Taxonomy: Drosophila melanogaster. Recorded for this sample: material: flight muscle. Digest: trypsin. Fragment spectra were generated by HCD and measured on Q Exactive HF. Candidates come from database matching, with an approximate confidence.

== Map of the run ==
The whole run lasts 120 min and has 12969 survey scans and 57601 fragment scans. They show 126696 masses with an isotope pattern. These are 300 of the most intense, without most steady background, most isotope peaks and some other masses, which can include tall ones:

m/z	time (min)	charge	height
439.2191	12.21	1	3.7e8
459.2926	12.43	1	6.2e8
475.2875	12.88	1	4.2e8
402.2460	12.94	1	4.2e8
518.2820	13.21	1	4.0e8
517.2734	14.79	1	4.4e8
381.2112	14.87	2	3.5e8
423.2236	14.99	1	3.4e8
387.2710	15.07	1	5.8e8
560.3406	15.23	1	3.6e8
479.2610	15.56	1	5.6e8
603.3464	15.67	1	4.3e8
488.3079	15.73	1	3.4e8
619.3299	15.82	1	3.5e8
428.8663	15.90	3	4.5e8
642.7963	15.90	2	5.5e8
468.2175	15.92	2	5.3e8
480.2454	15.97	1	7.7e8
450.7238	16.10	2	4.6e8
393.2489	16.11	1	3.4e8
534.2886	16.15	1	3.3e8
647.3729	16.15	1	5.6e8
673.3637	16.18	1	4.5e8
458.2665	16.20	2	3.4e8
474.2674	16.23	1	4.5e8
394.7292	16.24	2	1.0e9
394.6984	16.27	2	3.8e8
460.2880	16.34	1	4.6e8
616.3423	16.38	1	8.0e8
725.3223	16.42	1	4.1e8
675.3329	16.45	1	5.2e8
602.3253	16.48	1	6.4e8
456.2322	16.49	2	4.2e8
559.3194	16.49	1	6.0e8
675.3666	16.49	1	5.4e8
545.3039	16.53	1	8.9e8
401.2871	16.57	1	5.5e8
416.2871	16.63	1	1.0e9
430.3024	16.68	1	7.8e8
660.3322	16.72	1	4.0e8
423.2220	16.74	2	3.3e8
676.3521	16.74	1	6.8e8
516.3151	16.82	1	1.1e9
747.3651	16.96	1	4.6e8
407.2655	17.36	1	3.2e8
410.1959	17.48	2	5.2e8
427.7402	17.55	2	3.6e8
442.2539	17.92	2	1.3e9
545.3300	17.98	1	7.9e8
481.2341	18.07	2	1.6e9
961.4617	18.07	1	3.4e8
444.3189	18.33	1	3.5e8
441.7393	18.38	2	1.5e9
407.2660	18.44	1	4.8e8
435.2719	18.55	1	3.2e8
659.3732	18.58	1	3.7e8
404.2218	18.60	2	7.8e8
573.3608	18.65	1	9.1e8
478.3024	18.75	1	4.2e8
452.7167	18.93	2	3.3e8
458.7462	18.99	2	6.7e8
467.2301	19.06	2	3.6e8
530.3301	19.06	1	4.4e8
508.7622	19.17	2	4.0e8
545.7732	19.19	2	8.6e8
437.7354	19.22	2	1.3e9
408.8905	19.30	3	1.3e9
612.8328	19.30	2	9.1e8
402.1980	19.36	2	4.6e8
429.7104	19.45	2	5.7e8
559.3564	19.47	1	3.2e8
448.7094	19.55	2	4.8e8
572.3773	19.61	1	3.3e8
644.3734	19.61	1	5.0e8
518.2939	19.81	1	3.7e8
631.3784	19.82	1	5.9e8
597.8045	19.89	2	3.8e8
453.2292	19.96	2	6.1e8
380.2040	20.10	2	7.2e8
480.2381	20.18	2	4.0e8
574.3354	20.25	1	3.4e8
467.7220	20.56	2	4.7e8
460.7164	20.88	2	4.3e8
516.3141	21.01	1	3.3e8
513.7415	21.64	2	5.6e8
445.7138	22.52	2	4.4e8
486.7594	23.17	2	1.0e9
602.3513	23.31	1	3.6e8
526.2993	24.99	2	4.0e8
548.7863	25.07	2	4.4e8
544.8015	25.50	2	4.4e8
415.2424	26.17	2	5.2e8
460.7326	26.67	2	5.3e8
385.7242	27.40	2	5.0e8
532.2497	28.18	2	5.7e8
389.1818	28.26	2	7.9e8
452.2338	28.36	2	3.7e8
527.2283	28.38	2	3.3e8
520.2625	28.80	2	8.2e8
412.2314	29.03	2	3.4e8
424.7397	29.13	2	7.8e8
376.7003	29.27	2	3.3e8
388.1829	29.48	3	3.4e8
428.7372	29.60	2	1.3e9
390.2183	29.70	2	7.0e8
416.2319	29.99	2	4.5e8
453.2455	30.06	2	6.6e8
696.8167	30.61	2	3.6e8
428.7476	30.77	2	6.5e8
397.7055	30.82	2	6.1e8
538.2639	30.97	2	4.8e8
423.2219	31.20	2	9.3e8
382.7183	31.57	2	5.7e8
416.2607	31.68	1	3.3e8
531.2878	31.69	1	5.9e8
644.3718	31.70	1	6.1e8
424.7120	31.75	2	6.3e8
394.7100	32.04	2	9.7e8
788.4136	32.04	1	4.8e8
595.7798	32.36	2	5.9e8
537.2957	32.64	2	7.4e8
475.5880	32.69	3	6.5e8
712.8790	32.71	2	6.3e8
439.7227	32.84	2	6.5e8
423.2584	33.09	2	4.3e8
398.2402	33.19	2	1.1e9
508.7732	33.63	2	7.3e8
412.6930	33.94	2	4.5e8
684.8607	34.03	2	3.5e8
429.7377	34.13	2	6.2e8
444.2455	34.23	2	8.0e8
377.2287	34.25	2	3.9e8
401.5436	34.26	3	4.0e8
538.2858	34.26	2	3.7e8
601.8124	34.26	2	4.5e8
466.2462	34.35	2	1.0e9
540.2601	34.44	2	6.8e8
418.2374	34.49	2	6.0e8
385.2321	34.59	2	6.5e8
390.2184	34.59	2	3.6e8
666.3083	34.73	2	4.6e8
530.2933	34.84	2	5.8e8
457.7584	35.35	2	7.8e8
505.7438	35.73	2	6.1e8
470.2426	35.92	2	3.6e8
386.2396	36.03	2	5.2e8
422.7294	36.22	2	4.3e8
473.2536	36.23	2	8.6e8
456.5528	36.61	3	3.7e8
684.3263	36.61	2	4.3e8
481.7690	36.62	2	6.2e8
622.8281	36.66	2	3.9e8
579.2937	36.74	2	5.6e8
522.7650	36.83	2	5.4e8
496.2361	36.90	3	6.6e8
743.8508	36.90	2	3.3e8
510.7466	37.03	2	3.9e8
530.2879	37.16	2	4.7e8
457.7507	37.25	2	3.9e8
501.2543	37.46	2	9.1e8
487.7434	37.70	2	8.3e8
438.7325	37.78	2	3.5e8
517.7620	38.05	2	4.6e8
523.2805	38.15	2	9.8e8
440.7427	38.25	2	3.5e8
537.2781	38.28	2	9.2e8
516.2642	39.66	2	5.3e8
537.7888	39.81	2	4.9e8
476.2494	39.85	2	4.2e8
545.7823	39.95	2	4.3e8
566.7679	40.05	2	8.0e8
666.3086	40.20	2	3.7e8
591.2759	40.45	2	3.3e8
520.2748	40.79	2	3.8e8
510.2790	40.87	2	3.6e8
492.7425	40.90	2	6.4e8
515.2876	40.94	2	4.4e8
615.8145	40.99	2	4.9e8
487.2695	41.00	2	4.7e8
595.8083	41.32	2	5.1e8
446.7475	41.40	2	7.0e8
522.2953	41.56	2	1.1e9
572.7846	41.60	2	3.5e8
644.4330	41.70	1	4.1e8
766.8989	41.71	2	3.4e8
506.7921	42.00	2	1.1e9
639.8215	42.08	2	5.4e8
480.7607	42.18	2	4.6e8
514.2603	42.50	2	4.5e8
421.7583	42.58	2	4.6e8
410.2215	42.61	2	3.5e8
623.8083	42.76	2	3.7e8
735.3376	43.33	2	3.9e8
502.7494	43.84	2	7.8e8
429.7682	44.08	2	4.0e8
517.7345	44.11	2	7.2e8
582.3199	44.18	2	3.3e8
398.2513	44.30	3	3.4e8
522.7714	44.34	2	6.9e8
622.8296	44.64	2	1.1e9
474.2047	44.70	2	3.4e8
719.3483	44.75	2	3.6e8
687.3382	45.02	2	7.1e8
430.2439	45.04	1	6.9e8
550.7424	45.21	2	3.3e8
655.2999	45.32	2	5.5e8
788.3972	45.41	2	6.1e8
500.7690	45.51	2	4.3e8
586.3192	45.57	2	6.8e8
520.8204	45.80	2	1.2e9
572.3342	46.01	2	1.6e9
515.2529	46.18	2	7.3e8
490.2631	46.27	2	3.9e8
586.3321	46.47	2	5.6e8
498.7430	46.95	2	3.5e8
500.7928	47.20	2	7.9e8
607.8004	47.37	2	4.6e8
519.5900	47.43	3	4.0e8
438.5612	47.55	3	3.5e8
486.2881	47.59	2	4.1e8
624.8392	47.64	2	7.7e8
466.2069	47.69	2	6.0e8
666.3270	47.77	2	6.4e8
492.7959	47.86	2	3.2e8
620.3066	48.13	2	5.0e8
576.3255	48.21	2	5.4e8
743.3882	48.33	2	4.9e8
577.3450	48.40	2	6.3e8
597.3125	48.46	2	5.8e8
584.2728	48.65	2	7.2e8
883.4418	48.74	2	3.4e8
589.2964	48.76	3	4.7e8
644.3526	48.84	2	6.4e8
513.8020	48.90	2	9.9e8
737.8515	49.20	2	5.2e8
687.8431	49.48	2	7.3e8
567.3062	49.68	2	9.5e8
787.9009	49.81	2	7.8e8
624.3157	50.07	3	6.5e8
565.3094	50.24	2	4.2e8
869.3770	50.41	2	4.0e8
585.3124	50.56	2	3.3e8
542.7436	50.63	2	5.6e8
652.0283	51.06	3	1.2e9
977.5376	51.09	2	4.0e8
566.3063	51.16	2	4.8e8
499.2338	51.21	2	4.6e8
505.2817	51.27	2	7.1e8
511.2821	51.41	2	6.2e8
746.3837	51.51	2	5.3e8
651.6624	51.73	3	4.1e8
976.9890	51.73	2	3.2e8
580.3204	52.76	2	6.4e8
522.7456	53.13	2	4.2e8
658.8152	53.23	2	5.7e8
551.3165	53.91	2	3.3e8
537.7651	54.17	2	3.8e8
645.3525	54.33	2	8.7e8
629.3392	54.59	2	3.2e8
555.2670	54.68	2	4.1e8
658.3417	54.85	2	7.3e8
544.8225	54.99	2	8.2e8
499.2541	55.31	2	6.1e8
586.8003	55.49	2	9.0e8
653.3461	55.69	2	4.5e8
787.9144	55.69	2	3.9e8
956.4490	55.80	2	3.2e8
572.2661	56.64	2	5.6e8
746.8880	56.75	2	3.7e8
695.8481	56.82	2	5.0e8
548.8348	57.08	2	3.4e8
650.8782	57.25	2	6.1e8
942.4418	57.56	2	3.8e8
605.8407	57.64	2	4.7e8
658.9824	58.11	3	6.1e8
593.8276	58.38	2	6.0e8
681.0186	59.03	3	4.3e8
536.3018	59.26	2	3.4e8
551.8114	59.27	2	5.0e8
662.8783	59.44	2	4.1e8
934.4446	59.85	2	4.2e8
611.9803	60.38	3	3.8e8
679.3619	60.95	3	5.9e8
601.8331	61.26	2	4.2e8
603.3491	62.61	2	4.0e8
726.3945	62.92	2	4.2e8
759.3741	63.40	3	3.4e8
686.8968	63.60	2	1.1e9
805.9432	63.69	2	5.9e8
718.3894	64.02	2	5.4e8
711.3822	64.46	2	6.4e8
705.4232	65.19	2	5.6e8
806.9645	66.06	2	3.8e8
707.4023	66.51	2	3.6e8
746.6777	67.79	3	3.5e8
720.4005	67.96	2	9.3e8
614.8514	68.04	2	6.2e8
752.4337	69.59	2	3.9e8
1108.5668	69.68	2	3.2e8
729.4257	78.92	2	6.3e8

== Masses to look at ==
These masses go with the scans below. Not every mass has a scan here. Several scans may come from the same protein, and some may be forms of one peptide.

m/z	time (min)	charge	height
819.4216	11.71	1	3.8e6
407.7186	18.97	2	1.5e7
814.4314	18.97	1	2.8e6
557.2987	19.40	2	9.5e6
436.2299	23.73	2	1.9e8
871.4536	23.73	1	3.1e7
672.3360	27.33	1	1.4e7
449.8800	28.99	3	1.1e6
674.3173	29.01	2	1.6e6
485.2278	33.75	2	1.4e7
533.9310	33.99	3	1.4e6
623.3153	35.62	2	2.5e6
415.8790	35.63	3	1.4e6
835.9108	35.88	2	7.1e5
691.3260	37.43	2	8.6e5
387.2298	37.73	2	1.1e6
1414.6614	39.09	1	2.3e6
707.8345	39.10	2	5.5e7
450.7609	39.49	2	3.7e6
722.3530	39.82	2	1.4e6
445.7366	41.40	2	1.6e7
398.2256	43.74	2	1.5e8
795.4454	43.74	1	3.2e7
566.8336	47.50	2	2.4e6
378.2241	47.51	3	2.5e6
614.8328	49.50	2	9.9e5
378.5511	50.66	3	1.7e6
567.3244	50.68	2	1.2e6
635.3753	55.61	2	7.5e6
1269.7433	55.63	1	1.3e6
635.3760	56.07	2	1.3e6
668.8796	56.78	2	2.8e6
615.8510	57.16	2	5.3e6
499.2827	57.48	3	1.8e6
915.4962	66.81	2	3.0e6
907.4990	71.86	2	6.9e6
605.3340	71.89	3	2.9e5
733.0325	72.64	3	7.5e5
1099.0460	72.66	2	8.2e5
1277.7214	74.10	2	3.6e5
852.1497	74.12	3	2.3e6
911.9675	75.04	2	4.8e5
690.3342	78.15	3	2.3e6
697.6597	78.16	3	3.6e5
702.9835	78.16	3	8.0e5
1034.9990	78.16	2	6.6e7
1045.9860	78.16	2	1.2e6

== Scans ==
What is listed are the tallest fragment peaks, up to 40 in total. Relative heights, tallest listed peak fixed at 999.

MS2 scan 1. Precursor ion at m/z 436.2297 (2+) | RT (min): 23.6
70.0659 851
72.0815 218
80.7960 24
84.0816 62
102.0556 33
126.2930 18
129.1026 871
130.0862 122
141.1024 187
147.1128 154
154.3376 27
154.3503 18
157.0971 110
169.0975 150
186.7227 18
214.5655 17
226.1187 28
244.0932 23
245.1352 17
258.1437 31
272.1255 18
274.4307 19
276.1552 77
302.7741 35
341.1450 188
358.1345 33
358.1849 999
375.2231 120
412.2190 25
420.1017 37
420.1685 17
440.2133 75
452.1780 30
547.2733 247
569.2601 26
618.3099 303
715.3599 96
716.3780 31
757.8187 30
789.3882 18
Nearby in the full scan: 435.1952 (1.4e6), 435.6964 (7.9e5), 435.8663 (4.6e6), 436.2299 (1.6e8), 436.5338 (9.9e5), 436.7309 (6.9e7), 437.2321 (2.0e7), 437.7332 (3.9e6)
Putative peptide: GVPAGDVEK - 99%
Peaks accounted for:
y7²⁺	358.18
a2	129.10
immonium P	70.07
y6	618.31
y5	547.27
immonium V	72.08
int PAGD	341.15
int PA-CO	141.10
y1	147.11
int PA	169.10
y1-NH3	130.09
y3	375.22
b2	157.10
y7	715.36
y2	276.16
int PAGDV	440.21
immonium K-NH3	84.08
immonium E	102.06
y2-H2O	258.14
int PAG	226.12
int PAGDVE	569.26
int AGD	244.09
int GDV	272.13

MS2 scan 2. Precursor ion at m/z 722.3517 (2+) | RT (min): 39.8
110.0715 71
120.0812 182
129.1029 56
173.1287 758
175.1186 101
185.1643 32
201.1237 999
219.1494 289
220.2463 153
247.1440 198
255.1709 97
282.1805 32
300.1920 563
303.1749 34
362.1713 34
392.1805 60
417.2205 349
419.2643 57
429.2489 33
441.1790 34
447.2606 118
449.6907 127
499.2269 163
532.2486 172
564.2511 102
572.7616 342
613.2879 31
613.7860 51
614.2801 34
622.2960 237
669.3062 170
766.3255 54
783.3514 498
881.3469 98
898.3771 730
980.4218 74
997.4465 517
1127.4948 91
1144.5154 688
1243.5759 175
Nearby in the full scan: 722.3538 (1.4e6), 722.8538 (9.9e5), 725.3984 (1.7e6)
Putative peptide: SLVFVDNHDNQR - 99%
Peaks accounted for:
b2	201.12
a2	173.13
y7	898.38
y9	1144.52
b3	300.19
y8	997.45
y6	783.35
y3	417.22
y9²⁺	572.76
int VF-CO	219.15
y10²⁺	622.30
int VF	247.14
immonium F	120.08
y10	1243.58
y4	532.25
y5	669.31
y8²⁺	499.23
y7²⁺	449.69
b4	447.26
y9-NH3²⁺	564.25
y1	175.12
y7-NH3	881.35
y9-NH3	1127.49
y8-NH3	980.42
immonium H	110.07
y6²⁺	392.18
a4	419.26
y6-NH3	766.33
y10-NH3²⁺	613.79
int FVD	362.17
y7-NH3²⁺	441.18
y2	303.17
b4-H2O	429.25
b3-H2O	282.18
y10-H2O²⁺	613.29

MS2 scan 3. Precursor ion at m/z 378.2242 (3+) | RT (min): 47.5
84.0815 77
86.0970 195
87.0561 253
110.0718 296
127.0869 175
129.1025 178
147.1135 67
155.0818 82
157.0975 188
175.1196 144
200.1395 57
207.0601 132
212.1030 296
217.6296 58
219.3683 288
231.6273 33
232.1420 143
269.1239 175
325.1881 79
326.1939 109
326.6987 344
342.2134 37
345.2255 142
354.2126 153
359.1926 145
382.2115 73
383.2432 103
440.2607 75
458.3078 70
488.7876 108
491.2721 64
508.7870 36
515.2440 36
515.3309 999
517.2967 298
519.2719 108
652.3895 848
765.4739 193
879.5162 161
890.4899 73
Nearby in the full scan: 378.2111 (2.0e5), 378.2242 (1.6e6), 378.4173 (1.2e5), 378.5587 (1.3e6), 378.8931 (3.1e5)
Putative peptide: VGPNLHGLIGR - 99%
Peaks accounted for:
y5	515.33
y6	652.39
y6²⁺	326.70
y10²⁺	517.30
immonium H	110.07
int PN	212.10
immonium N	87.06
immonium L/I	86.10
y7	765.47
b2	157.10
a2	129.10
int GPN	269.12
int GP-CO	127.09
y8	879.52
y1	175.12
y2	232.14
y3	345.23
y9³⁺	326.19
int PNLHG	519.27
y9²⁺	488.79
y7²⁺	383.24
int GP	155.08
int PNL	325.19
y8²⁺	440.26
int GPNL	382.21
y4	458.31
y10-NH3²⁺	508.79

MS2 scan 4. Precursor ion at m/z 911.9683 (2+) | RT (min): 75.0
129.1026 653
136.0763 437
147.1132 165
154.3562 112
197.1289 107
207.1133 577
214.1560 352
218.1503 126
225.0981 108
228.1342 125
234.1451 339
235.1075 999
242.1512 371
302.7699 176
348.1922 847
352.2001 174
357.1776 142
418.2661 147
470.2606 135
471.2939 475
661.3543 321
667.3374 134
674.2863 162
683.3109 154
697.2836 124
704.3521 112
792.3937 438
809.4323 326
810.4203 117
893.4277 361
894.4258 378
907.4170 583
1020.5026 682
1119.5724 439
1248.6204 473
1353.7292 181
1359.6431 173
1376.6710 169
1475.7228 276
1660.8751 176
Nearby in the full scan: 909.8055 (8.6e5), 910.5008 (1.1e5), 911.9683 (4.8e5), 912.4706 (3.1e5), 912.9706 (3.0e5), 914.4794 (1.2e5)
Putative peptide: AYIVQEVIDMGGEAISK - 99%
Peaks accounted for:
b2	235.11
b3	348.19
y10	1020.50
y1-H2O	129.10
y9	907.42
a2	207.11
y12	1248.62
y11	1119.57
y8	792.39
immonium Y	136.08
y2	234.15
y7	661.35
y13-NH3	1359.64
y13	1376.67
y1	147.11
y4	418.27
int VQE	357.18
int IVQE	470.26
int VQ	228.13

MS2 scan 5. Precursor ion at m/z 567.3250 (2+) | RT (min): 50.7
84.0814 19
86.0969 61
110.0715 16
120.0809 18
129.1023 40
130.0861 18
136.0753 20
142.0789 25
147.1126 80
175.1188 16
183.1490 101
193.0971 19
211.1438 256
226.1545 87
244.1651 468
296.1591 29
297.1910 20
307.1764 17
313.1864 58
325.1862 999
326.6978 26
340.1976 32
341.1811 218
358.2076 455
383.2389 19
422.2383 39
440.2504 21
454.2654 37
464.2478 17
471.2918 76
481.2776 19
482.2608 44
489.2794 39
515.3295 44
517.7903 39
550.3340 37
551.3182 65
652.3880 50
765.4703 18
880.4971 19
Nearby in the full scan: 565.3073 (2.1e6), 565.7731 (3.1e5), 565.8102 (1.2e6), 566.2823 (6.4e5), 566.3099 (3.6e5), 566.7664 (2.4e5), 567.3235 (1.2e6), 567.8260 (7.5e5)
Compared with scan 3, this peptide measures about 0.98 Da heavier. The peaks in common include scan 3's y1, y5, y6, y6²⁺, y7 and y7²⁺. Moved by the same mass, divided by the ion's charge: that scan's y8 to 880.50, y9²⁺ to 489.28, y10²⁺ to 517.79.
Putative peptide: VGPN[+0.9840]LHGLIGR - 90%
Peaks accounted for:
a3	226.15
immonium L/I	86.10
y6	652.39
b5	482.26
y5	515.33
a2	129.10
y9²⁺	489.28
y10²⁺	517.79
a5	454.27
y6²⁺	326.70
y8	880.50
y7²⁺	383.24
y7	765.47
b5-H2O	464.25
immonium H	110.07
y1	175.12

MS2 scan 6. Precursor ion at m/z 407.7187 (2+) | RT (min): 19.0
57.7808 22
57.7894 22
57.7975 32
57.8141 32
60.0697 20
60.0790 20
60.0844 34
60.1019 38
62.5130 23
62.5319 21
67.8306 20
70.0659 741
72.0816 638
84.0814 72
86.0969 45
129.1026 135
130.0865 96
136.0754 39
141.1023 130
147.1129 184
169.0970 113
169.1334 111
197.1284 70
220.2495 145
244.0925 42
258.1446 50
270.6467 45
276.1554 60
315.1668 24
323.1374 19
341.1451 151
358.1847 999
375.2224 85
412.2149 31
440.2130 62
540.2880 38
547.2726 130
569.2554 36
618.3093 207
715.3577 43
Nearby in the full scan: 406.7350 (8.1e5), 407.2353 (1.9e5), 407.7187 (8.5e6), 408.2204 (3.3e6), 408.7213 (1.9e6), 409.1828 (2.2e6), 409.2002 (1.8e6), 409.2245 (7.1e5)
Relative to scan 1, this peptide measures about 57.02 Da lighter. Recurring here: scan 1's y1, y2, y3, y5, y6, y7 and y7²⁺.
Putative peptide: VPAGDVEK - 99%
Peaks accounted for:
y7²⁺	358.18
immonium P	70.07
immonium V	72.08
y6	618.31
y1	147.11
int PAGD	341.15
y1-H2O	129.10
int PA-CO	141.10
y5	547.27
int PA	169.10
a2	169.13
y1-NH3	130.09
y3	375.22
immonium K-NH3	84.08
b2	197.13
b5	440.21
y2	276.16
y2-H2O	258.14
y7	715.36
int AGD	244.09
int PAGDVE	569.26

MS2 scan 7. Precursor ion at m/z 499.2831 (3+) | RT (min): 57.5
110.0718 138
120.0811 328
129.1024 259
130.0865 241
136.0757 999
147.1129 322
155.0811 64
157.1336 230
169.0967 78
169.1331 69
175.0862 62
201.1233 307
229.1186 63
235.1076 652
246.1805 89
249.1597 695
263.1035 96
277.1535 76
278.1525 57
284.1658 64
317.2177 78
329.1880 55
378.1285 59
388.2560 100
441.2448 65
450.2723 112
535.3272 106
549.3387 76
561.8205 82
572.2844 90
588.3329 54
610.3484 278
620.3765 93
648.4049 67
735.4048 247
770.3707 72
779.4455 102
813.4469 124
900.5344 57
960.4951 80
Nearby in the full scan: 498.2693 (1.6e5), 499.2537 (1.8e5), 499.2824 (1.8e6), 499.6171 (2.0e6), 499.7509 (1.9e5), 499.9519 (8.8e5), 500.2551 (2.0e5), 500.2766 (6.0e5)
Putative peptide: YIPGTK[+57.0215]MIFAGLK - 70%
Peaks accounted for:
immonium Y	136.08
a2	249.16
immonium F	120.08
y1	147.11
y11²⁺	610.35
y1-H2O	129.10
y1-NH3	130.09
y5	535.33
y7	779.45
y4	388.26
int PGTK[+57.0215]M	572.28
y10²⁺	561.82
y3	317.22
b2	277.15
y6	648.40
int PGTK[+57.0215]	441.24
int PG	155.08

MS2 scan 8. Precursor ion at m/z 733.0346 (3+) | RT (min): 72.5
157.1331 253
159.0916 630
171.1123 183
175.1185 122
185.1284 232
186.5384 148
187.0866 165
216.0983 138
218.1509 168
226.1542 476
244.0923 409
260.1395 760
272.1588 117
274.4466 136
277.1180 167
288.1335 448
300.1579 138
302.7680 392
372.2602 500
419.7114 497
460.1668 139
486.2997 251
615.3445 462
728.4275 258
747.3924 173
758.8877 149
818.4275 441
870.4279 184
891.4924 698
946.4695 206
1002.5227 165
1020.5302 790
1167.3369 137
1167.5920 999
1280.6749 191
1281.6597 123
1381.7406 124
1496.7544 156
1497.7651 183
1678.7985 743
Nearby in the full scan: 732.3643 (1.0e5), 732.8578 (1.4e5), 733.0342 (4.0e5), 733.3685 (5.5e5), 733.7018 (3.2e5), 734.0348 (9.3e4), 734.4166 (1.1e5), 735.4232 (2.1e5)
Putative peptide: GITWNEDTLFEYLENPKK - 99%
Peaks accounted for:
y9	1167.59
y8	1020.53
int TW-CO	260.14
y7	891.49
immonium W	159.09
y3	372.26
int PK	226.15
y5	615.34
int TW	288.13
int NE	244.09
y6	728.43
y4	486.30
y10	1280.67
y14²⁺	870.43
y12 13C	1497.77
b2	171.11
int FE	277.12
y8-H2O	1002.52
y12	1496.75
int NEDT	460.17
int NE-CO	216.10
y11	1381.74
b3	272.16

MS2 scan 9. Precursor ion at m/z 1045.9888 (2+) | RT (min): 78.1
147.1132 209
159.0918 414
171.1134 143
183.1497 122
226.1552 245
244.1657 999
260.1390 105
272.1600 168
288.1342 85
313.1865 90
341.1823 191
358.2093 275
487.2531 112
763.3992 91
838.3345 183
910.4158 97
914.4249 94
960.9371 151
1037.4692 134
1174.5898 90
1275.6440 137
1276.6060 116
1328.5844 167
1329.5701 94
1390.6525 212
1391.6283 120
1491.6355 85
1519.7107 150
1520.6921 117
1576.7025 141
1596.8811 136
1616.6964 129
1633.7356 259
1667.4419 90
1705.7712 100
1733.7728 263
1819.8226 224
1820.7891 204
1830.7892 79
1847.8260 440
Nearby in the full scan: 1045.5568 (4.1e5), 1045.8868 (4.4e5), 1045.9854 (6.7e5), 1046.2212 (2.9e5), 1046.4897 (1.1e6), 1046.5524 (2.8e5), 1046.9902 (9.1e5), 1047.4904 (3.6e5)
Relative to scan 8, the neutral mass is about 106.12 Da lighter. The peaks in common include scan 8's b2 and b3. Shifted by that mass: that scan's y8 to 914.42 (y7 here), y11 to 1275.64 (y10 here), y12 to 1390.65 (y11 here).
Putative peptide: GITWNEDTLFEYLENPK and a sodium ion in place of a proton (+21.982 Da), position not fixed by the fragments - 90%
Peaks accounted for:
y2	244.17
b15	1847.83
immonium W	159.09
y3	358.21
b14	1733.77
y13	1633.74
y2-H2O	226.16
y14	1819.82
y11	1390.65
y1	147.11
y3-NH3	341.18
b3	272.16
b11	1328.58
y15²⁺	960.94
y12	1519.71
b2	171.11
y10	1275.64
parent-NH3²⁺	1037.47
y13-NH3	1616.70
y4	487.25
int TW-CO	260.14
a14	1705.77
y14²⁺	910.42
y7	914.42
y6	763.40
y9	1174.59
int TW	288.13
b12	1491.64
b15-NH3	1830.79

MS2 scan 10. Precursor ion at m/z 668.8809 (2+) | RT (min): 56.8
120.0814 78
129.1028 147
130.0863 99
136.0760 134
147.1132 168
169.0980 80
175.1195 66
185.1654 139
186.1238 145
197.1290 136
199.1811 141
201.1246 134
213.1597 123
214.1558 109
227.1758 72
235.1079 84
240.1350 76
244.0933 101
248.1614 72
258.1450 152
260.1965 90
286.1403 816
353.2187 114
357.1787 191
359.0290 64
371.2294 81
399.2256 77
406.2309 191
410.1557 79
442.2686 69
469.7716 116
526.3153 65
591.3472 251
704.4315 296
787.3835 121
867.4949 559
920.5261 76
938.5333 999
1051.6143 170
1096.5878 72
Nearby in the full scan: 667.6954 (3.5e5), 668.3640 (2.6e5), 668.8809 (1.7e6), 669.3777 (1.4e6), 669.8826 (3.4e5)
Putative peptide: GDLIAYLK[+57.0215]SATK - 90%
Peaks accounted for:
y8	938.53
b3	286.14
y7	867.49
y6	704.43
y5	591.35
y4	406.23
y9	1051.61
y1	147.11
a3	258.15
y1-H2O	129.10
int LI-CO	199.18
immonium Y	136.08
y8²⁺	469.77
y1-NH3	130.09
int AY	235.11
a4	371.23
b4	399.23
y8-H2O	920.53
int LI	227.18
y2	248.16
y9²⁺	526.32

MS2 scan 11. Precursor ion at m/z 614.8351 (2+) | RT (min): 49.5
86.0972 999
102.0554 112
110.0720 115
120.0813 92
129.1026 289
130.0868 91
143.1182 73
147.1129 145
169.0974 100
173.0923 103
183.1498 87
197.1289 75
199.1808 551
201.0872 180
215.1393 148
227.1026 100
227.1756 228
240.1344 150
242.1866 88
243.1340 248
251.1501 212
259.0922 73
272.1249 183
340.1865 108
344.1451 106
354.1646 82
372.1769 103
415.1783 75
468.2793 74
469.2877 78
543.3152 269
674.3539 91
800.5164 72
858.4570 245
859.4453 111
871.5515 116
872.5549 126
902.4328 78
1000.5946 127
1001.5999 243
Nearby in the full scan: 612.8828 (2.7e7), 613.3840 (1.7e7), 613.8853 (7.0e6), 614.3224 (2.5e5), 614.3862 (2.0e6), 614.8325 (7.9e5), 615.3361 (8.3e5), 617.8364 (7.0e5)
Putative peptide: EAAVALMPAVEK - 90%
Peaks accounted for:
immonium L/I	86.10
y1-H2O	129.10
y5	543.32
b3	272.12
b2	201.09
y1	147.11
a1	102.06
a2	173.09
y6	674.35
y1-NH3	130.09

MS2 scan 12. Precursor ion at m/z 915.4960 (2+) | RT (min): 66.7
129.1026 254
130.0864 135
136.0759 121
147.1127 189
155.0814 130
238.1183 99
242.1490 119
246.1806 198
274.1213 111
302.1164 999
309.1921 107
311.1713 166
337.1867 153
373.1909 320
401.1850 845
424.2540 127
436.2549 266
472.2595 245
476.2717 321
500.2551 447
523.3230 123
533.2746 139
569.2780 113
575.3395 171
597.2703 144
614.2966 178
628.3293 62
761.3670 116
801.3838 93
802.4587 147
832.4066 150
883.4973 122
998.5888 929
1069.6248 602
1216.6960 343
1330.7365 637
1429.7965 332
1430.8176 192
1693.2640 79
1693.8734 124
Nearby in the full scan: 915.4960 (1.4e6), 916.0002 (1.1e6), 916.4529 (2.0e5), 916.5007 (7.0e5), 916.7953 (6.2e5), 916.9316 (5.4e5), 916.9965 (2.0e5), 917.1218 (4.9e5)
Putative peptide: PGM[+15.9949]VVNFAPVNLVTEVK - 98%
Peaks accounted for:
b3	302.12
y9	998.59
b4	401.19
y12	1330.74
y10	1069.62
b5	500.26
y11	1216.70
y13	1429.80
y4	476.27
a4	373.19
b5-CH4SO	436.25
y1-H2O	129.10
a5	472.26
y2	246.18
y1	147.11
b6	614.30
y5	575.34
int PVN	311.17
b4-CH4SO	337.19
b8	832.41
y7	802.46
b6-NH3	597.27
y1-NH3	130.09
b2	155.08
int PVNL	424.25
int PVNLV	523.32
parent-CH4SO²⁺	883.50
b7	761.37
a3	274.12
b3-CH4SO	238.12

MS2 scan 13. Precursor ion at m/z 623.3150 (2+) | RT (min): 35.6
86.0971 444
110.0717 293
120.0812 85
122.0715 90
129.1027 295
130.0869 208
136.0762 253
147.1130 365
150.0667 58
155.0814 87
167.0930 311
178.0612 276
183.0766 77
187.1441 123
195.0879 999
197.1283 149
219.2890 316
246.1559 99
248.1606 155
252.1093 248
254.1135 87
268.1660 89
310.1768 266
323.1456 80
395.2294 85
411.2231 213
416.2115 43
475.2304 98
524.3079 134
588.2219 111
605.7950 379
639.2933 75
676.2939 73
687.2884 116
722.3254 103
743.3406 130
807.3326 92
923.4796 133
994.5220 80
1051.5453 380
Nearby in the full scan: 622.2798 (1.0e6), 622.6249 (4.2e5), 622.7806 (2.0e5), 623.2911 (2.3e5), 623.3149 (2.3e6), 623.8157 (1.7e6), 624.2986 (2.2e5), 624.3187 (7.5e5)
Putative peptide: GHGAGGADVLTYK - 99%
Peaks accounted for:
b2	195.09
immonium L/I	86.10
y11	1051.55
y1	147.11
a2	167.09
y1-H2O	129.10
immonium H	110.07
y2	310.18
immonium Y	136.08
b3	252.11
y3	411.22
y1-NH3	130.09
y4	524.31
y9	923.48
b9	722.33
b4	323.15
y10	994.52

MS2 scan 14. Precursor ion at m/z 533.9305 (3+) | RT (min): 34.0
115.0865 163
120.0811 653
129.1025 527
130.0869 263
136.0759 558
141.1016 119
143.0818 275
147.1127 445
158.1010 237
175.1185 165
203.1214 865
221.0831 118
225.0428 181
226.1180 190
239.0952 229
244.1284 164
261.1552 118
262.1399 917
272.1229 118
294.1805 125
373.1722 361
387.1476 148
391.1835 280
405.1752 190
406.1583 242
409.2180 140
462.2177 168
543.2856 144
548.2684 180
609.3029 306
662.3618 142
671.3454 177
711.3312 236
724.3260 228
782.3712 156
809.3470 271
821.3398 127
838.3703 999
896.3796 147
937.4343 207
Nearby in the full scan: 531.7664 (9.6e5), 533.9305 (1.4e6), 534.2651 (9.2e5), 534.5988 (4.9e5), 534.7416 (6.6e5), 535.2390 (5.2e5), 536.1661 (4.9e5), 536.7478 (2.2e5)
Putative peptide: K[+57.0215]TGQAAGFAYTDANK - 50% or [+57.0215]-KTGQAAGFAYTDANK - 20%
Peaks accounted for, assuming the first:
immonium F	120.08
immonium Y	136.08
y1-H2O	129.10
y1	147.11
y1-NH3	130.09
y6	711.33
y5	548.27
b7	671.35
y2-NH3	244.13
y7	782.37
b5	543.29
y2	261.16

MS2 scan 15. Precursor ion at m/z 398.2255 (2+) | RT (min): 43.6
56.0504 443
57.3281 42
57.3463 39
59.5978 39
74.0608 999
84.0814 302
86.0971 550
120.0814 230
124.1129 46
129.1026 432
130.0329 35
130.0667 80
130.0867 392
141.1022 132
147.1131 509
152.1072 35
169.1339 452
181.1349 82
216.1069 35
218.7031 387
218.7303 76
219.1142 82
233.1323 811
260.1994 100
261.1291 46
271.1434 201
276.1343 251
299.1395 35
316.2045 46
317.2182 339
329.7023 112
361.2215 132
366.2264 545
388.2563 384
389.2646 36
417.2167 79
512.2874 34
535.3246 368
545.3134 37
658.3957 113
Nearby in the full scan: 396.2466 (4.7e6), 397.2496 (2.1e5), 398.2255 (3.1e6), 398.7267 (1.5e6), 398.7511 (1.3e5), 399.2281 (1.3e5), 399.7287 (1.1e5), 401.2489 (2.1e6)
Putative peptide: M[+15.9949]IFAGLK - 98%
Peaks accounted for:
a2	233.13
immonium L/I	86.10
parent-CH4SO²⁺	366.23
y1	147.11
y1-H2O	129.10
y1-NH3	130.09
y4	388.26
y5	535.32
y3	317.22
immonium K-NH3	84.08
int FAG	276.13
immonium F	120.08
y2	260.20
int FA	219.11
b2	261.13

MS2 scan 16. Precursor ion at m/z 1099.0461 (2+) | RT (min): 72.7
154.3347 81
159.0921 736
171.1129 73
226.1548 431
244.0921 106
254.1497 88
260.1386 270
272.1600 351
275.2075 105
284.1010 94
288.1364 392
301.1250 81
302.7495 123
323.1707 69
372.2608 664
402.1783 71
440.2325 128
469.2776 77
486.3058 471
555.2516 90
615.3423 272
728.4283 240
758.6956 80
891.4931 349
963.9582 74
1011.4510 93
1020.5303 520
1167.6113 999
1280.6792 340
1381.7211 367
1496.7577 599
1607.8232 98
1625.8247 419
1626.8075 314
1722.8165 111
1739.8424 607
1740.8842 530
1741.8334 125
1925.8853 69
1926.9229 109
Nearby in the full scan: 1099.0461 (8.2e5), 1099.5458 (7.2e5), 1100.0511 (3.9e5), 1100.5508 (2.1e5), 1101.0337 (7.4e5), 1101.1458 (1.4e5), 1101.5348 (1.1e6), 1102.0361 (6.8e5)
The same neutral mass as scan 8, at another charge and at about the same time. Shared peaks include scan 8's y5, y6, y7, y8, y9, y10, y11 and y12.
Putative peptide: GITWNEDTLFEYLENPKK - 99%
Peaks accounted for:
y9	1167.61
immonium W	159.09
y3	372.26
y14	1739.84
y12	1496.76
y8	1020.53
y4	486.31
int PK	226.15
y13	1625.82
int TW	288.14
y11	1381.72
b3	272.16
y7	891.49
y10	1280.68
y5	615.34
int TW-CO	260.14
y6	728.43
b4-H2O	440.23
y14-NH3	1722.82
int NE	244.09
y2	275.21
b5-NH3	555.25
b3-H2O	254.15
y4-NH3	469.28
b2	171.11
int TWN	402.18

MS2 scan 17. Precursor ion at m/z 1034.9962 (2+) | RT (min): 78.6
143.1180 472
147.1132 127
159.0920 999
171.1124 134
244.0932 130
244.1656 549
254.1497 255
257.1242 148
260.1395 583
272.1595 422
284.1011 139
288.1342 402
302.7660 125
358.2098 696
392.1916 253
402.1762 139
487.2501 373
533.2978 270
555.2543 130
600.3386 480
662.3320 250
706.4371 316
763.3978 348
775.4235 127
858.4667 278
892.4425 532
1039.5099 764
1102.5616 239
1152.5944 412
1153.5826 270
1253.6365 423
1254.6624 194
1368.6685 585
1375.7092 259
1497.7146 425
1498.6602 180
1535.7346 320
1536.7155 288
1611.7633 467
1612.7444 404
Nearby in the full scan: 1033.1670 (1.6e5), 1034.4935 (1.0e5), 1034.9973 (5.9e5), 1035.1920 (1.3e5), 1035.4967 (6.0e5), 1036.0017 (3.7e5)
Against scan 9, this peptide measures about 21.99 Da lighter. The peaks in common include scan 9's b2, b3, y1, y2, y3, y4 and y6. Shifted by that mass: scan 9's y7 to 892.44, y9 to 1152.59, y10 to 1253.64, y11 to 1368.67, y12 to 1497.71.
Putative peptide: GITWNEDTLFEYLENPK - 99%
Peaks accounted for:
immonium W	159.09
y8	1039.51
y3	358.21
y11	1368.67
int TW-CO	260.14
y2	244.17
y7	892.44
y5	600.34
a2	143.12
y13	1611.76
y12	1497.71
y10	1253.64
b3	272.16
y9	1152.59
int TW	288.13
y4	487.25
y6	763.40
b3-H2O	254.15
int TWN	402.18
b2	171.11
int NE	244.09
b5-NH3	555.25
y1	147.11

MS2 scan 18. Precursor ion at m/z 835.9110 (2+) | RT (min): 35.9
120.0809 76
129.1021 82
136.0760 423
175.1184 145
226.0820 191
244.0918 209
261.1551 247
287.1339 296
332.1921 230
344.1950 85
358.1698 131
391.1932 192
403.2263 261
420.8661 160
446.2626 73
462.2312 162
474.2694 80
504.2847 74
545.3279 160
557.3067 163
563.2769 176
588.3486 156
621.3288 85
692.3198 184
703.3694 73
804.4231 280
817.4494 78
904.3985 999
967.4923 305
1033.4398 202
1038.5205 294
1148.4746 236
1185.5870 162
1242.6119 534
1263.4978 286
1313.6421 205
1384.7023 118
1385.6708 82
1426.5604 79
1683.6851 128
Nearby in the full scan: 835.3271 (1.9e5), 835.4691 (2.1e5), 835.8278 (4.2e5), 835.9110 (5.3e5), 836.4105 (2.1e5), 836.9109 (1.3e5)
Putative peptide: TGQAAGFAYTDANK[+57.0215]AK - 70%
Peaks accounted for:
y11	1242.61
immonium Y	136.08
y8	967.49
b3	287.13
y9	1038.52
y7	804.42
y12	1313.64
y10	1185.59
y5	588.35
b4	358.17
y13	1384.70
y1-H2O	129.10
immonium F	120.08
y6	703.37

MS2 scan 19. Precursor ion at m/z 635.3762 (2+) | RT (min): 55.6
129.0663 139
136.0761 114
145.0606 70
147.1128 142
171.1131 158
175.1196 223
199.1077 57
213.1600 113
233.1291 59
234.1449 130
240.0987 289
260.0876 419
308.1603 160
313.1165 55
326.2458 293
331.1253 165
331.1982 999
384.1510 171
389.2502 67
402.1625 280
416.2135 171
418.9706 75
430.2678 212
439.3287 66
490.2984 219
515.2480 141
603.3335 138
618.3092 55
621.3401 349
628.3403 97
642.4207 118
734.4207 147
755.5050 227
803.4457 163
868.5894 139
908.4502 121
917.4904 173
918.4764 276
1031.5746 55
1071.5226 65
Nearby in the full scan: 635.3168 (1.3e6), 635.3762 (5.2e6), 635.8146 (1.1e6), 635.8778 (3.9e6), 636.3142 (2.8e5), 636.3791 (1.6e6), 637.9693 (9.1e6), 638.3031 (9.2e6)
Putative peptide: SGDAAIIVLVPSK - 99%
Peaks accounted for:
y3	331.20
b3	260.09
int IIV	326.25
b5	402.16
y7	755.51
y4	430.27
b5-H2O	384.15
b4	331.13
y1	147.11
b6	515.25
y8	868.59
y2	234.14
y6	642.42
int IV	213.16
b2	145.06
int IIVL	439.33
b4-H2O	313.12

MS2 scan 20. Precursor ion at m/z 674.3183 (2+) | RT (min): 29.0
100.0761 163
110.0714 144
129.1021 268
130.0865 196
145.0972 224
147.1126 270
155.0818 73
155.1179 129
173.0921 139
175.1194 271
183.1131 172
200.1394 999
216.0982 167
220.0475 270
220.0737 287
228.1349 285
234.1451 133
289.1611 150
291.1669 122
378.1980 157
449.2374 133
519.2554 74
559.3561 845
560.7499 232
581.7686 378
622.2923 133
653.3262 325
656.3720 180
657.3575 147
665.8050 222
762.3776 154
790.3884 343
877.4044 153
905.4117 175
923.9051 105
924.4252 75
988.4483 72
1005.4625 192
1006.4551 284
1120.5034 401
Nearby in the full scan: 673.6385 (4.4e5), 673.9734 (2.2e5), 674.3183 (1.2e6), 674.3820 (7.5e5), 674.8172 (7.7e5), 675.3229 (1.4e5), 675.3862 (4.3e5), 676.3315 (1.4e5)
Putative peptide: NLNTDHGFASGSK - 99%
Peaks accounted for:
a2	200.14
y11	1120.50
y8	790.39
y7	653.33
b2	228.13
y10	1006.46
y1	147.11
y1-H2O	129.10
y11²⁺	560.75
parent-NH3²⁺	665.81
y1-NH3	130.09
y9	905.41
int NT	216.10
y4	378.20
immonium H	110.07
y5	449.24
y2	234.15
y3	291.17
y10-H2O	988.45
Looks chimeric with: ATSSSLDSQHQDAATTEGGR/3 at m/z 673.64, with b2 173.09, y1 175.12, y3 289.16, y5 519.26, y8 762.38, y9 877.40, y10 1005.46

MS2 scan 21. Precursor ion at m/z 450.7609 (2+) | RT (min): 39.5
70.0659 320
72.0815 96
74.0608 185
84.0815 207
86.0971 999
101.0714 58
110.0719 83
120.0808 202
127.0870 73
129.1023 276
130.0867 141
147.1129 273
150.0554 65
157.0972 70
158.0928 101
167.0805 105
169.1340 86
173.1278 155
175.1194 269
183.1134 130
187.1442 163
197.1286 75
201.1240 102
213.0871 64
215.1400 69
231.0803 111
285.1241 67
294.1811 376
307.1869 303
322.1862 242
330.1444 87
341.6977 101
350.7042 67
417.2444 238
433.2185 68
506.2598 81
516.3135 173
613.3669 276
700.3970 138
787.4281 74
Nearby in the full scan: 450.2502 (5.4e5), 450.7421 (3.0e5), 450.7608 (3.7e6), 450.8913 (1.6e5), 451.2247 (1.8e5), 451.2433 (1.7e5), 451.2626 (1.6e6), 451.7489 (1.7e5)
Putative peptide: LSSPVLER - 99%
Peaks accounted for:
immonium L/I	86.10
immonium P	70.07
y5²⁺	307.19
y5	613.37
y1	175.12
y3	417.24
y4	516.31
a2	173.13
y6	700.40
b2-H2O	183.11
b2	201.12
y1-NH3	158.09
y6-H2O²⁺	341.70
immonium V	72.08
int PV-CO	169.13
int PV	197.13
y7	787.43
y6²⁺	350.70

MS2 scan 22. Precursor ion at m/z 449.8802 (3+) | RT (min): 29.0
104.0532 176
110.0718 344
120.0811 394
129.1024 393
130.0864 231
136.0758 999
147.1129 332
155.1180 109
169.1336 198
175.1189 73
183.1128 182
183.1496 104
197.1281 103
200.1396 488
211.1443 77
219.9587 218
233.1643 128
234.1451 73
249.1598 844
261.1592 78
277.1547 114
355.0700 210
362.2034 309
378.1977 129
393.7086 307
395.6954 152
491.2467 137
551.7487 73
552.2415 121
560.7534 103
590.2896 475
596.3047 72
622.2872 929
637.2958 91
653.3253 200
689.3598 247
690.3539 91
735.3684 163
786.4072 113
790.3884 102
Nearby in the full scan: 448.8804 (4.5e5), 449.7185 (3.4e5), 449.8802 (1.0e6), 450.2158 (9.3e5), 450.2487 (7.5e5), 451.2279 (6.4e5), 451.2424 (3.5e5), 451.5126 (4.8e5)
Same neutral mass as scan 20, at another charge and at about the same time. Shared peaks include that scan's y1, y2, y4, y7, y8 and y11²⁺.
Putative peptide: NLNTDHGFASGSK - 99%
Peaks accounted for:
a2	200.14
immonium F	120.08
y1-H2O	129.10
immonium H	110.07
y1	147.11
y1-NH3	130.09
y7	653.33
y8²⁺	395.70
y4	378.20
y11-NH3²⁺	552.24
y11²⁺	560.75
y8	790.39
y2	234.15
y11-H2O²⁺	551.75
y6	596.30
Looks chimeric with: YIMESGAK/2 at m/z 449.72, with b2 277.15, y4 362.20, y5 491.25, y6 622.29, y7 735.37

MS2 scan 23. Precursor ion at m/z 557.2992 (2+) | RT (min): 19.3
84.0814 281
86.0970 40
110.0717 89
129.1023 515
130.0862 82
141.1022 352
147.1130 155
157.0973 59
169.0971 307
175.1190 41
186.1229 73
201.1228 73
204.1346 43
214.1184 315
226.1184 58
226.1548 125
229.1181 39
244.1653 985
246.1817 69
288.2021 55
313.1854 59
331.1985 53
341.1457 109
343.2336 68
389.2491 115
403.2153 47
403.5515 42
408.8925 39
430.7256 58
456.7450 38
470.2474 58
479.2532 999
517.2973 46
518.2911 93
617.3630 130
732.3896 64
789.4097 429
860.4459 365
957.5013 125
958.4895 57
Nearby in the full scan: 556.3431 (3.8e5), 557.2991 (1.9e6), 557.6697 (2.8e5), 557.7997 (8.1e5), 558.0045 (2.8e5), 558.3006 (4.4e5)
Against scan 1, the neutral mass is about 242.14 Da heavier. Shared peaks include that scan's b2 and y1. Moved by the same mass: that scan's y2 to 518.29 (y4 here), y3 to 617.36 (y5 here), y5 to 789.41 (y7 here), y6 to 860.45 (y8 here), y7 to 957.50 (y9 here).
Putative peptide: GVPAGDVEK[+57.0215]GK - 75%
Peaks accounted for:
y9²⁺	479.25
a2	129.10
y7	789.41
y8	860.45
int PA-CO	141.10
int PA	169.10
immonium K-NH3	84.08
y1	147.11
y5	617.36
a3	226.15
y9	957.50
y3	389.25
int PAGD	341.15
y4	518.29
y1-NH3	130.09
int VE-CO	201.12
y2-H2O	186.12
y6	732.39
b2	157.10
y8²⁺	430.73
int PAG	226.12
y9-H2O²⁺	470.25
y2	204.13
int VE	229.12

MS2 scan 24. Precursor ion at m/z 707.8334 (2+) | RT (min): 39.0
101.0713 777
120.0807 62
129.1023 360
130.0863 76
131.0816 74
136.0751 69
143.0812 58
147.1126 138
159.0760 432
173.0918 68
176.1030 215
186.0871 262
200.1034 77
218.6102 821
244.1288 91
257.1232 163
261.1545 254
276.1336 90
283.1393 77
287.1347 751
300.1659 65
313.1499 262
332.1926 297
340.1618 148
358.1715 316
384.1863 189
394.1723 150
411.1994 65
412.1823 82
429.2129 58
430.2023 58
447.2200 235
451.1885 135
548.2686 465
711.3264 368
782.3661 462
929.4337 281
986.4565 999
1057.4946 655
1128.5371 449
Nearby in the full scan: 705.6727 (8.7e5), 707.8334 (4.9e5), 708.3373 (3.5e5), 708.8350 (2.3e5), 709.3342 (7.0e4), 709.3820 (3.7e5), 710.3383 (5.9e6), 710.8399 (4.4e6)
Putative peptide: TGQAAGFAYTDANK - 99%
Peaks accounted for:
y9	986.46
immonium Q	101.07
b3	287.13
y10	1057.49
y5	548.27
y7	782.37
y11	1128.54
b2	159.08
y6	711.33
y1-H2O	129.10
b4	358.17
y3	332.19
y8	929.43
int GQ	186.09
y2	261.15
y4	447.22
int GQA	257.12
b4-H2O	340.16
y1	147.11
y2-NH3	244.13
int AGF	276.13
b5-NH3	412.18
int QA	200.10
y1-NH3	130.09
a2	131.08
immonium Y	136.08
b5-H2O	411.20
immonium F	120.08
b5	429.21
int AA	143.08

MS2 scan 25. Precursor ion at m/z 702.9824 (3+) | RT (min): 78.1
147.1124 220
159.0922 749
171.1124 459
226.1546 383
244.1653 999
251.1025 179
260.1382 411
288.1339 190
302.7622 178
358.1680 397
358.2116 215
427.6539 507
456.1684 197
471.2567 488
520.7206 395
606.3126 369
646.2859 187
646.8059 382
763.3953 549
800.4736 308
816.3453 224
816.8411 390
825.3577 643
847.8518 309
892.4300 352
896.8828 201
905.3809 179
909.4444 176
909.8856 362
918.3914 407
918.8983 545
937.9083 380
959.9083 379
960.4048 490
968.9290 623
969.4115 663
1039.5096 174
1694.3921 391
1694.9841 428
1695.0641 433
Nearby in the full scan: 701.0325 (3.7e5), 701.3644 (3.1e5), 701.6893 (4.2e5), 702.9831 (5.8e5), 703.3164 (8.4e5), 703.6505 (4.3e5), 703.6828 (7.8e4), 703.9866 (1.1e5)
Against scan 17, this peptide measures about 37.95 Da heavier. The peaks in common include that scan's b2, y1, y2, y3, y6, y7 and y8.
Putative peptide: GITWNEDTLFEYLENPK, carrying a calcium ion in place of two protons (+37.947 Da) at an undetermined site - 90%
Peaks accounted for:
y2	244.17
immonium W	159.09
y13²⁺	825.36
y15²⁺	968.93
y6	763.40
y14²⁺ 13C	918.90
y15-NH3²⁺	960.40
b2	171.11
int TW-CO	260.14
y14²⁺	918.39
y13-NH3²⁺	816.84
y2-H2O	226.15
y15-H2O²⁺	959.91
y14-NH3²⁺	909.89
y7	892.43
y13-H2O²⁺	816.35
y1	147.11
y3	358.21
int TW	288.13
y8	1039.51

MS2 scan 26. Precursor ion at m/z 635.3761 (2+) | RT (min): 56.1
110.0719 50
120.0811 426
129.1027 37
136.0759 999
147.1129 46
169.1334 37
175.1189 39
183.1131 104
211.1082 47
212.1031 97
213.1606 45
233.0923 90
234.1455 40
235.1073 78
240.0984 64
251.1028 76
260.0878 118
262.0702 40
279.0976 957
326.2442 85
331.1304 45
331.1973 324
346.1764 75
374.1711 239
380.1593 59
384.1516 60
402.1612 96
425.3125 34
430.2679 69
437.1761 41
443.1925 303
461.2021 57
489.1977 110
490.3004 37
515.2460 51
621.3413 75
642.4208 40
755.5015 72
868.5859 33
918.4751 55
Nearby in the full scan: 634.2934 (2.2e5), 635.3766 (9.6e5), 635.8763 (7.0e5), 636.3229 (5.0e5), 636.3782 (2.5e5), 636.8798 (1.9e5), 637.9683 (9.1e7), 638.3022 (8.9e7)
Same precursor as scan 19 and at about the same time. The peaks in common include scan 19's b6, y1, y2, y3, y4, y6, y7 and y8.
Putative peptide: SGDAAIIVLVPSK - 99%
Peaks accounted for:
y3	331.20
b3	260.09
b5	402.16
y7	755.50
y4	430.27
b5-H2O	384.15
b6	515.25
y1	147.11
y2	234.15
y6	642.42
y1-H2O	129.10
y8	868.59

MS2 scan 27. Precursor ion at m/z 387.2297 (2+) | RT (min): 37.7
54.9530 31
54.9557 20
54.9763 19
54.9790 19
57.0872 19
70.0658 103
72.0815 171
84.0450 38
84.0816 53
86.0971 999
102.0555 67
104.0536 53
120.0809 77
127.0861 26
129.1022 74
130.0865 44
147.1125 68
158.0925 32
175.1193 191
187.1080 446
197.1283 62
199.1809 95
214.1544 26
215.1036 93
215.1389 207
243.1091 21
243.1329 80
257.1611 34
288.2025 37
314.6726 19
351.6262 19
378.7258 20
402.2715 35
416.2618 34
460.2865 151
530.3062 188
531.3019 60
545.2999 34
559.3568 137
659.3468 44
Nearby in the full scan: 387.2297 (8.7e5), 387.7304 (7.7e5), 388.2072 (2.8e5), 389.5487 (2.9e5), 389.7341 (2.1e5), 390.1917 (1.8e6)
Putative peptide: DVVSVVR - 85%
Peaks accounted for:
a2	187.11
y1	175.12
immonium V	72.08
y4	460.29
y5	559.36
b2	215.10
y2-NH3	257.16
y1-NH3	158.09

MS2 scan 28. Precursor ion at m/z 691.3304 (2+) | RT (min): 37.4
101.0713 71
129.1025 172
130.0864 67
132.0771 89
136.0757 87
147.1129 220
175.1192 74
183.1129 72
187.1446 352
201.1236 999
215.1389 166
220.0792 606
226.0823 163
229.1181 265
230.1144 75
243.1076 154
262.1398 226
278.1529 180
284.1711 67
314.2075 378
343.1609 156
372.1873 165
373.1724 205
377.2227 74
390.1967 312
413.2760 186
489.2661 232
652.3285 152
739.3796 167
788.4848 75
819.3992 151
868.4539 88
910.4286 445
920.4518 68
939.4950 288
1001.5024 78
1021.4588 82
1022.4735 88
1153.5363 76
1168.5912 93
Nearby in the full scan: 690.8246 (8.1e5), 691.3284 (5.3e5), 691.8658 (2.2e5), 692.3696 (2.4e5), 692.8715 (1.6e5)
Putative peptide: DLNQGNSYVQDK isolated at M+1 - 90%
Peaks accounted for:
a2	201.12
y8	910.43
y3	390.20
b2	229.12
y4	489.27
y2	262.14
y1	147.11
y3-NH3	373.17
y1-H2O	129.10
y3-H2O	372.19
b3	343.16
int NQ	243.11
y5	652.33
immonium Y	136.08
y9-NH3	1021.46
immonium Q	101.07
y1-NH3	130.09

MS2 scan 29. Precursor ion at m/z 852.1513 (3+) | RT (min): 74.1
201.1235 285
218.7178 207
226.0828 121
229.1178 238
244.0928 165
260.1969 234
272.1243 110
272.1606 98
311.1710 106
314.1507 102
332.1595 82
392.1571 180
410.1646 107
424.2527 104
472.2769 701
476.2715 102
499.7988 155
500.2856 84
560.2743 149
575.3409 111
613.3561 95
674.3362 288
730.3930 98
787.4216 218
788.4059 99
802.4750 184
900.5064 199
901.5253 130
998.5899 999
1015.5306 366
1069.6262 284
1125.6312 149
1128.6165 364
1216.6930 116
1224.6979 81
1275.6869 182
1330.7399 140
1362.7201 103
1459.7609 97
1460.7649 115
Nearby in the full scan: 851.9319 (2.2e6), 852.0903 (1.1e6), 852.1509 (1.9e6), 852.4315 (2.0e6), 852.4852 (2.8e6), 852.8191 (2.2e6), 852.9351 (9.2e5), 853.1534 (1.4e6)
Relative to scan 12, the neutral mass is about 724.45 Da heavier. Recurring here: that scan's y4, y5, y7, y9, y10, y11 and y12. Shifted by that mass: scan 12's b4 to 1125.63 (b11 here), b5 to 1224.70 (b12 here).
Putative peptide: VETGLLKPGMVVNFAPVNLVTEVK - 90%
Peaks accounted for:
y9	998.59
a2	201.12
y10	1069.63
b2	229.12
y7	802.48
y9²⁺	499.80
b11	1125.63
y12	1330.74
y11	1216.69
y5	575.34
int PVN	311.17
int PVNL	424.25
y4	476.27
int TGL	272.16
b6	613.36
b12	1224.70
Looks chimeric with: ENPSFLDLISDPDLK/2 at m/z 851.93, with b2 244.09, y2 260.20, y4 472.28, y6 674.34, y7 787.42, y8 900.51, y9 1015.53, y10 1128.62, y11 1275.69, y12 1362.72, y13 1459.76

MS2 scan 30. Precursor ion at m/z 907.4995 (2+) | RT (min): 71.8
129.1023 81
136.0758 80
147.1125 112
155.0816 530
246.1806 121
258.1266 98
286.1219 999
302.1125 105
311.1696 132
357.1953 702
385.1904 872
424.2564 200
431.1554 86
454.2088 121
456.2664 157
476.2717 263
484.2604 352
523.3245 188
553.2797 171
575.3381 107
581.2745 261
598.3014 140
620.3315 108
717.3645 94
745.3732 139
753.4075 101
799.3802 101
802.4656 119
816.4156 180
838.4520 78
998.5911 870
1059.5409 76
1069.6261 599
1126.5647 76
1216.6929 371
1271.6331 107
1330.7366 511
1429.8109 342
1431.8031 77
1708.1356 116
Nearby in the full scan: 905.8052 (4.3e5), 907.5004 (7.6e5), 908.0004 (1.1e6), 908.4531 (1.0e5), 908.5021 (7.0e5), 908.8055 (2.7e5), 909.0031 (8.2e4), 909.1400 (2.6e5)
Against scan 12, the neutral mass is about 15.99 Da lighter. Shared peaks include that scan's y4, y5, y7, y9, y10, y11, y12 and y13. Moved by the same mass: scan 12's b3 to 286.12, b4 to 385.19, b5 to 484.26, b6 to 598.30, b7 to 745.37.
Putative peptide: PGMVVNFAPVNLVTEVK - 99%
Peaks accounted for:
b3	286.12
b4	385.19
y9	998.59
a4	357.20
y10	1069.63
b2	155.08
y12	1330.74
y11	1216.69
b5	484.26
y13	1429.81
y4	476.27
b6-NH3	581.27
int PVNL	424.26
int PVNLV	523.32
b8	816.42
a5	456.27
b6	598.30
b7	745.37
int PVN	311.17
y2	246.18
y7	802.47
y1	147.11
y5	575.34
b8-NH3	799.38
a3	258.13
y1-H2O	129.10
b11	1126.56

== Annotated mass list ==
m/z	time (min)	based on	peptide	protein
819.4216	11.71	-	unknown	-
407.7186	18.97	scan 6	VPAGDVEK	Cyt-c-p
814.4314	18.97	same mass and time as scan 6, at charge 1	VPAGDVEK	Cyt-c-p
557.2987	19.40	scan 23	GVPAGDVEK[+57.0215]GK (uncertain)	Cyt-c-p, if the peptide is right
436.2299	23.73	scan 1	GVPAGDVEK	Cyt-c-p
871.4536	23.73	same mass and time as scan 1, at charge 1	GVPAGDVEK	Cyt-c-p
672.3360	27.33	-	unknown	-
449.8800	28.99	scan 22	NLNTDHGFASGSK	Amy-d (or a close relative)
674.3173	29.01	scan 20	NLNTDHGFASGSK	Amy-d (or a close relative)
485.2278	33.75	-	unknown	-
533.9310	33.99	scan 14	K[+57.0215]TGQAAGFAYTDANK (only a guess)	Cyt-c-p, if the peptide is right
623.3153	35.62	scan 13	GHGAGGADVLTYK	Amy-d (or a close relative)
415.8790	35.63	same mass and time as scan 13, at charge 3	GHGAGGADVLTYK	Amy-d (or a close relative)
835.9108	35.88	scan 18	TGQAAGFAYTDANK[+57.0215]AK (uncertain)	Cyt-c-p, if the peptide is right
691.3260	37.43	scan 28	DLNQGNSYVQDK isolated at M+1	Amy-d (or a close relative)
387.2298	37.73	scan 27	DVVSVVR	Oat
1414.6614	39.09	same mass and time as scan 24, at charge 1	TGQAAGFAYTDANK	Cyt-c-p
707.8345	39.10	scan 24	TGQAAGFAYTDANK	Cyt-c-p
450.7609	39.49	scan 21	LSSPVLER	HDC05827 (Q6IGN6)
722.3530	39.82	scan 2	SLVFVDNHDNQR	Amy-d (or a close relative)
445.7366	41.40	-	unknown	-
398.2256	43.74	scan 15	M[+15.9949]IFAGLK	Cyt-c-p
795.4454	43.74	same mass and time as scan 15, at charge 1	M[+15.9949]IFAGLK	Cyt-c-p
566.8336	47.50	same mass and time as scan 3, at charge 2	VGPNLHGLIGR	Cyt-c-p
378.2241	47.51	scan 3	VGPNLHGLIGR	Cyt-c-p
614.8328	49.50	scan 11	EAAVALMPAVEK	Rpn3
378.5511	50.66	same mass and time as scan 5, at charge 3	VGPN[+0.9840]LHGLIGR	Cyt-c-p
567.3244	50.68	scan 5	VGPN[+0.9840]LHGLIGR	Cyt-c-p
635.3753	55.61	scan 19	SGDAAIIVLVPSK	eEF1alpha2
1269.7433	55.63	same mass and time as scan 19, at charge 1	SGDAAIIVLVPSK	eEF1alpha2
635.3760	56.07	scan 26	SGDAAIIVLVPSK	eEF1alpha2
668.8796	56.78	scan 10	GDLIAYLK[+57.0215]SATK	Cyt-c-p
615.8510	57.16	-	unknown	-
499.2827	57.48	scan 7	YIPGTK[+57.0215]MIFAGLK (uncertain)	Cyt-c-p, if the peptide is right
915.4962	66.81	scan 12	PGM[+15.9949]VVNFAPVNLVTEVK	eEF1alpha2
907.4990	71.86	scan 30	PGMVVNFAPVNLVTEVK	eEF1alpha2
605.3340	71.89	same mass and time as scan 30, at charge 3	PGMVVNFAPVNLVTEVK	eEF1alpha2
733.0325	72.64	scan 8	GITWNEDTLFEYLENPKK	Cyt-c-p
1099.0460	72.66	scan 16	GITWNEDTLFEYLENPKK	Cyt-c-p
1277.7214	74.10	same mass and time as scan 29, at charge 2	VETGLLKPGMVVNFAPVNLVTEVK	eEF1alpha2
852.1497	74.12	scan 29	VETGLLKPGMVVNFAPVNLVTEVK	eEF1alpha2
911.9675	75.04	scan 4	AYIVQEVIDMGGEAISK	Amy-d (or a close relative)
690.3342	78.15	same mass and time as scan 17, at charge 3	GITWNEDTLFEYLENPK	Cyt-c-p
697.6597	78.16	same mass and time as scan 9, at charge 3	GITWNEDTLFEYLENPK, carrying a sodium ion in place of a proton (+21.982 Da) at an undetermined site	Cyt-c-p
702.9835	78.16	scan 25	GITWNEDTLFEYLENPK with a calcium ion in place of two protons (+37.947 Da); the site is not settled	Cyt-c-p
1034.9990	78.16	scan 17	GITWNEDTLFEYLENPK	Cyt-c-p
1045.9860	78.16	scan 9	GITWNEDTLFEYLENPK + a sodium ion in place of a proton (+21.982 Da) (site open)	Cyt-c-p

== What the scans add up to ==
- Scans 1, 3, 5, 6, 8, 9, 10, 15, 16, 17, 24 and 25: 8 peptides of Cytochrome c-2 (Cyt-c-p, P84029). These scans cover residues 2-10, 33-43, 45-58, 61-78, 85-91 and 97-108 of its 108 residues. Scans 7, 14, 18 and 23 may belong here too.
- Scans 2, 4, 13, 20, 22 and 28: 5 peptides of Alpha-amylase B (Amy-d, P81641). These scans cover residues 174-185, 223-252 and 298-322 of its 494 residues. Each could also come from a close relative.
- Scans 12, 19, 26, 29 and 30: 3 peptides of Elongation factor 1-alpha 2 (eEF1alpha2, P05303). These scans cover residues 267-290 and 396-408 of its 462 residues.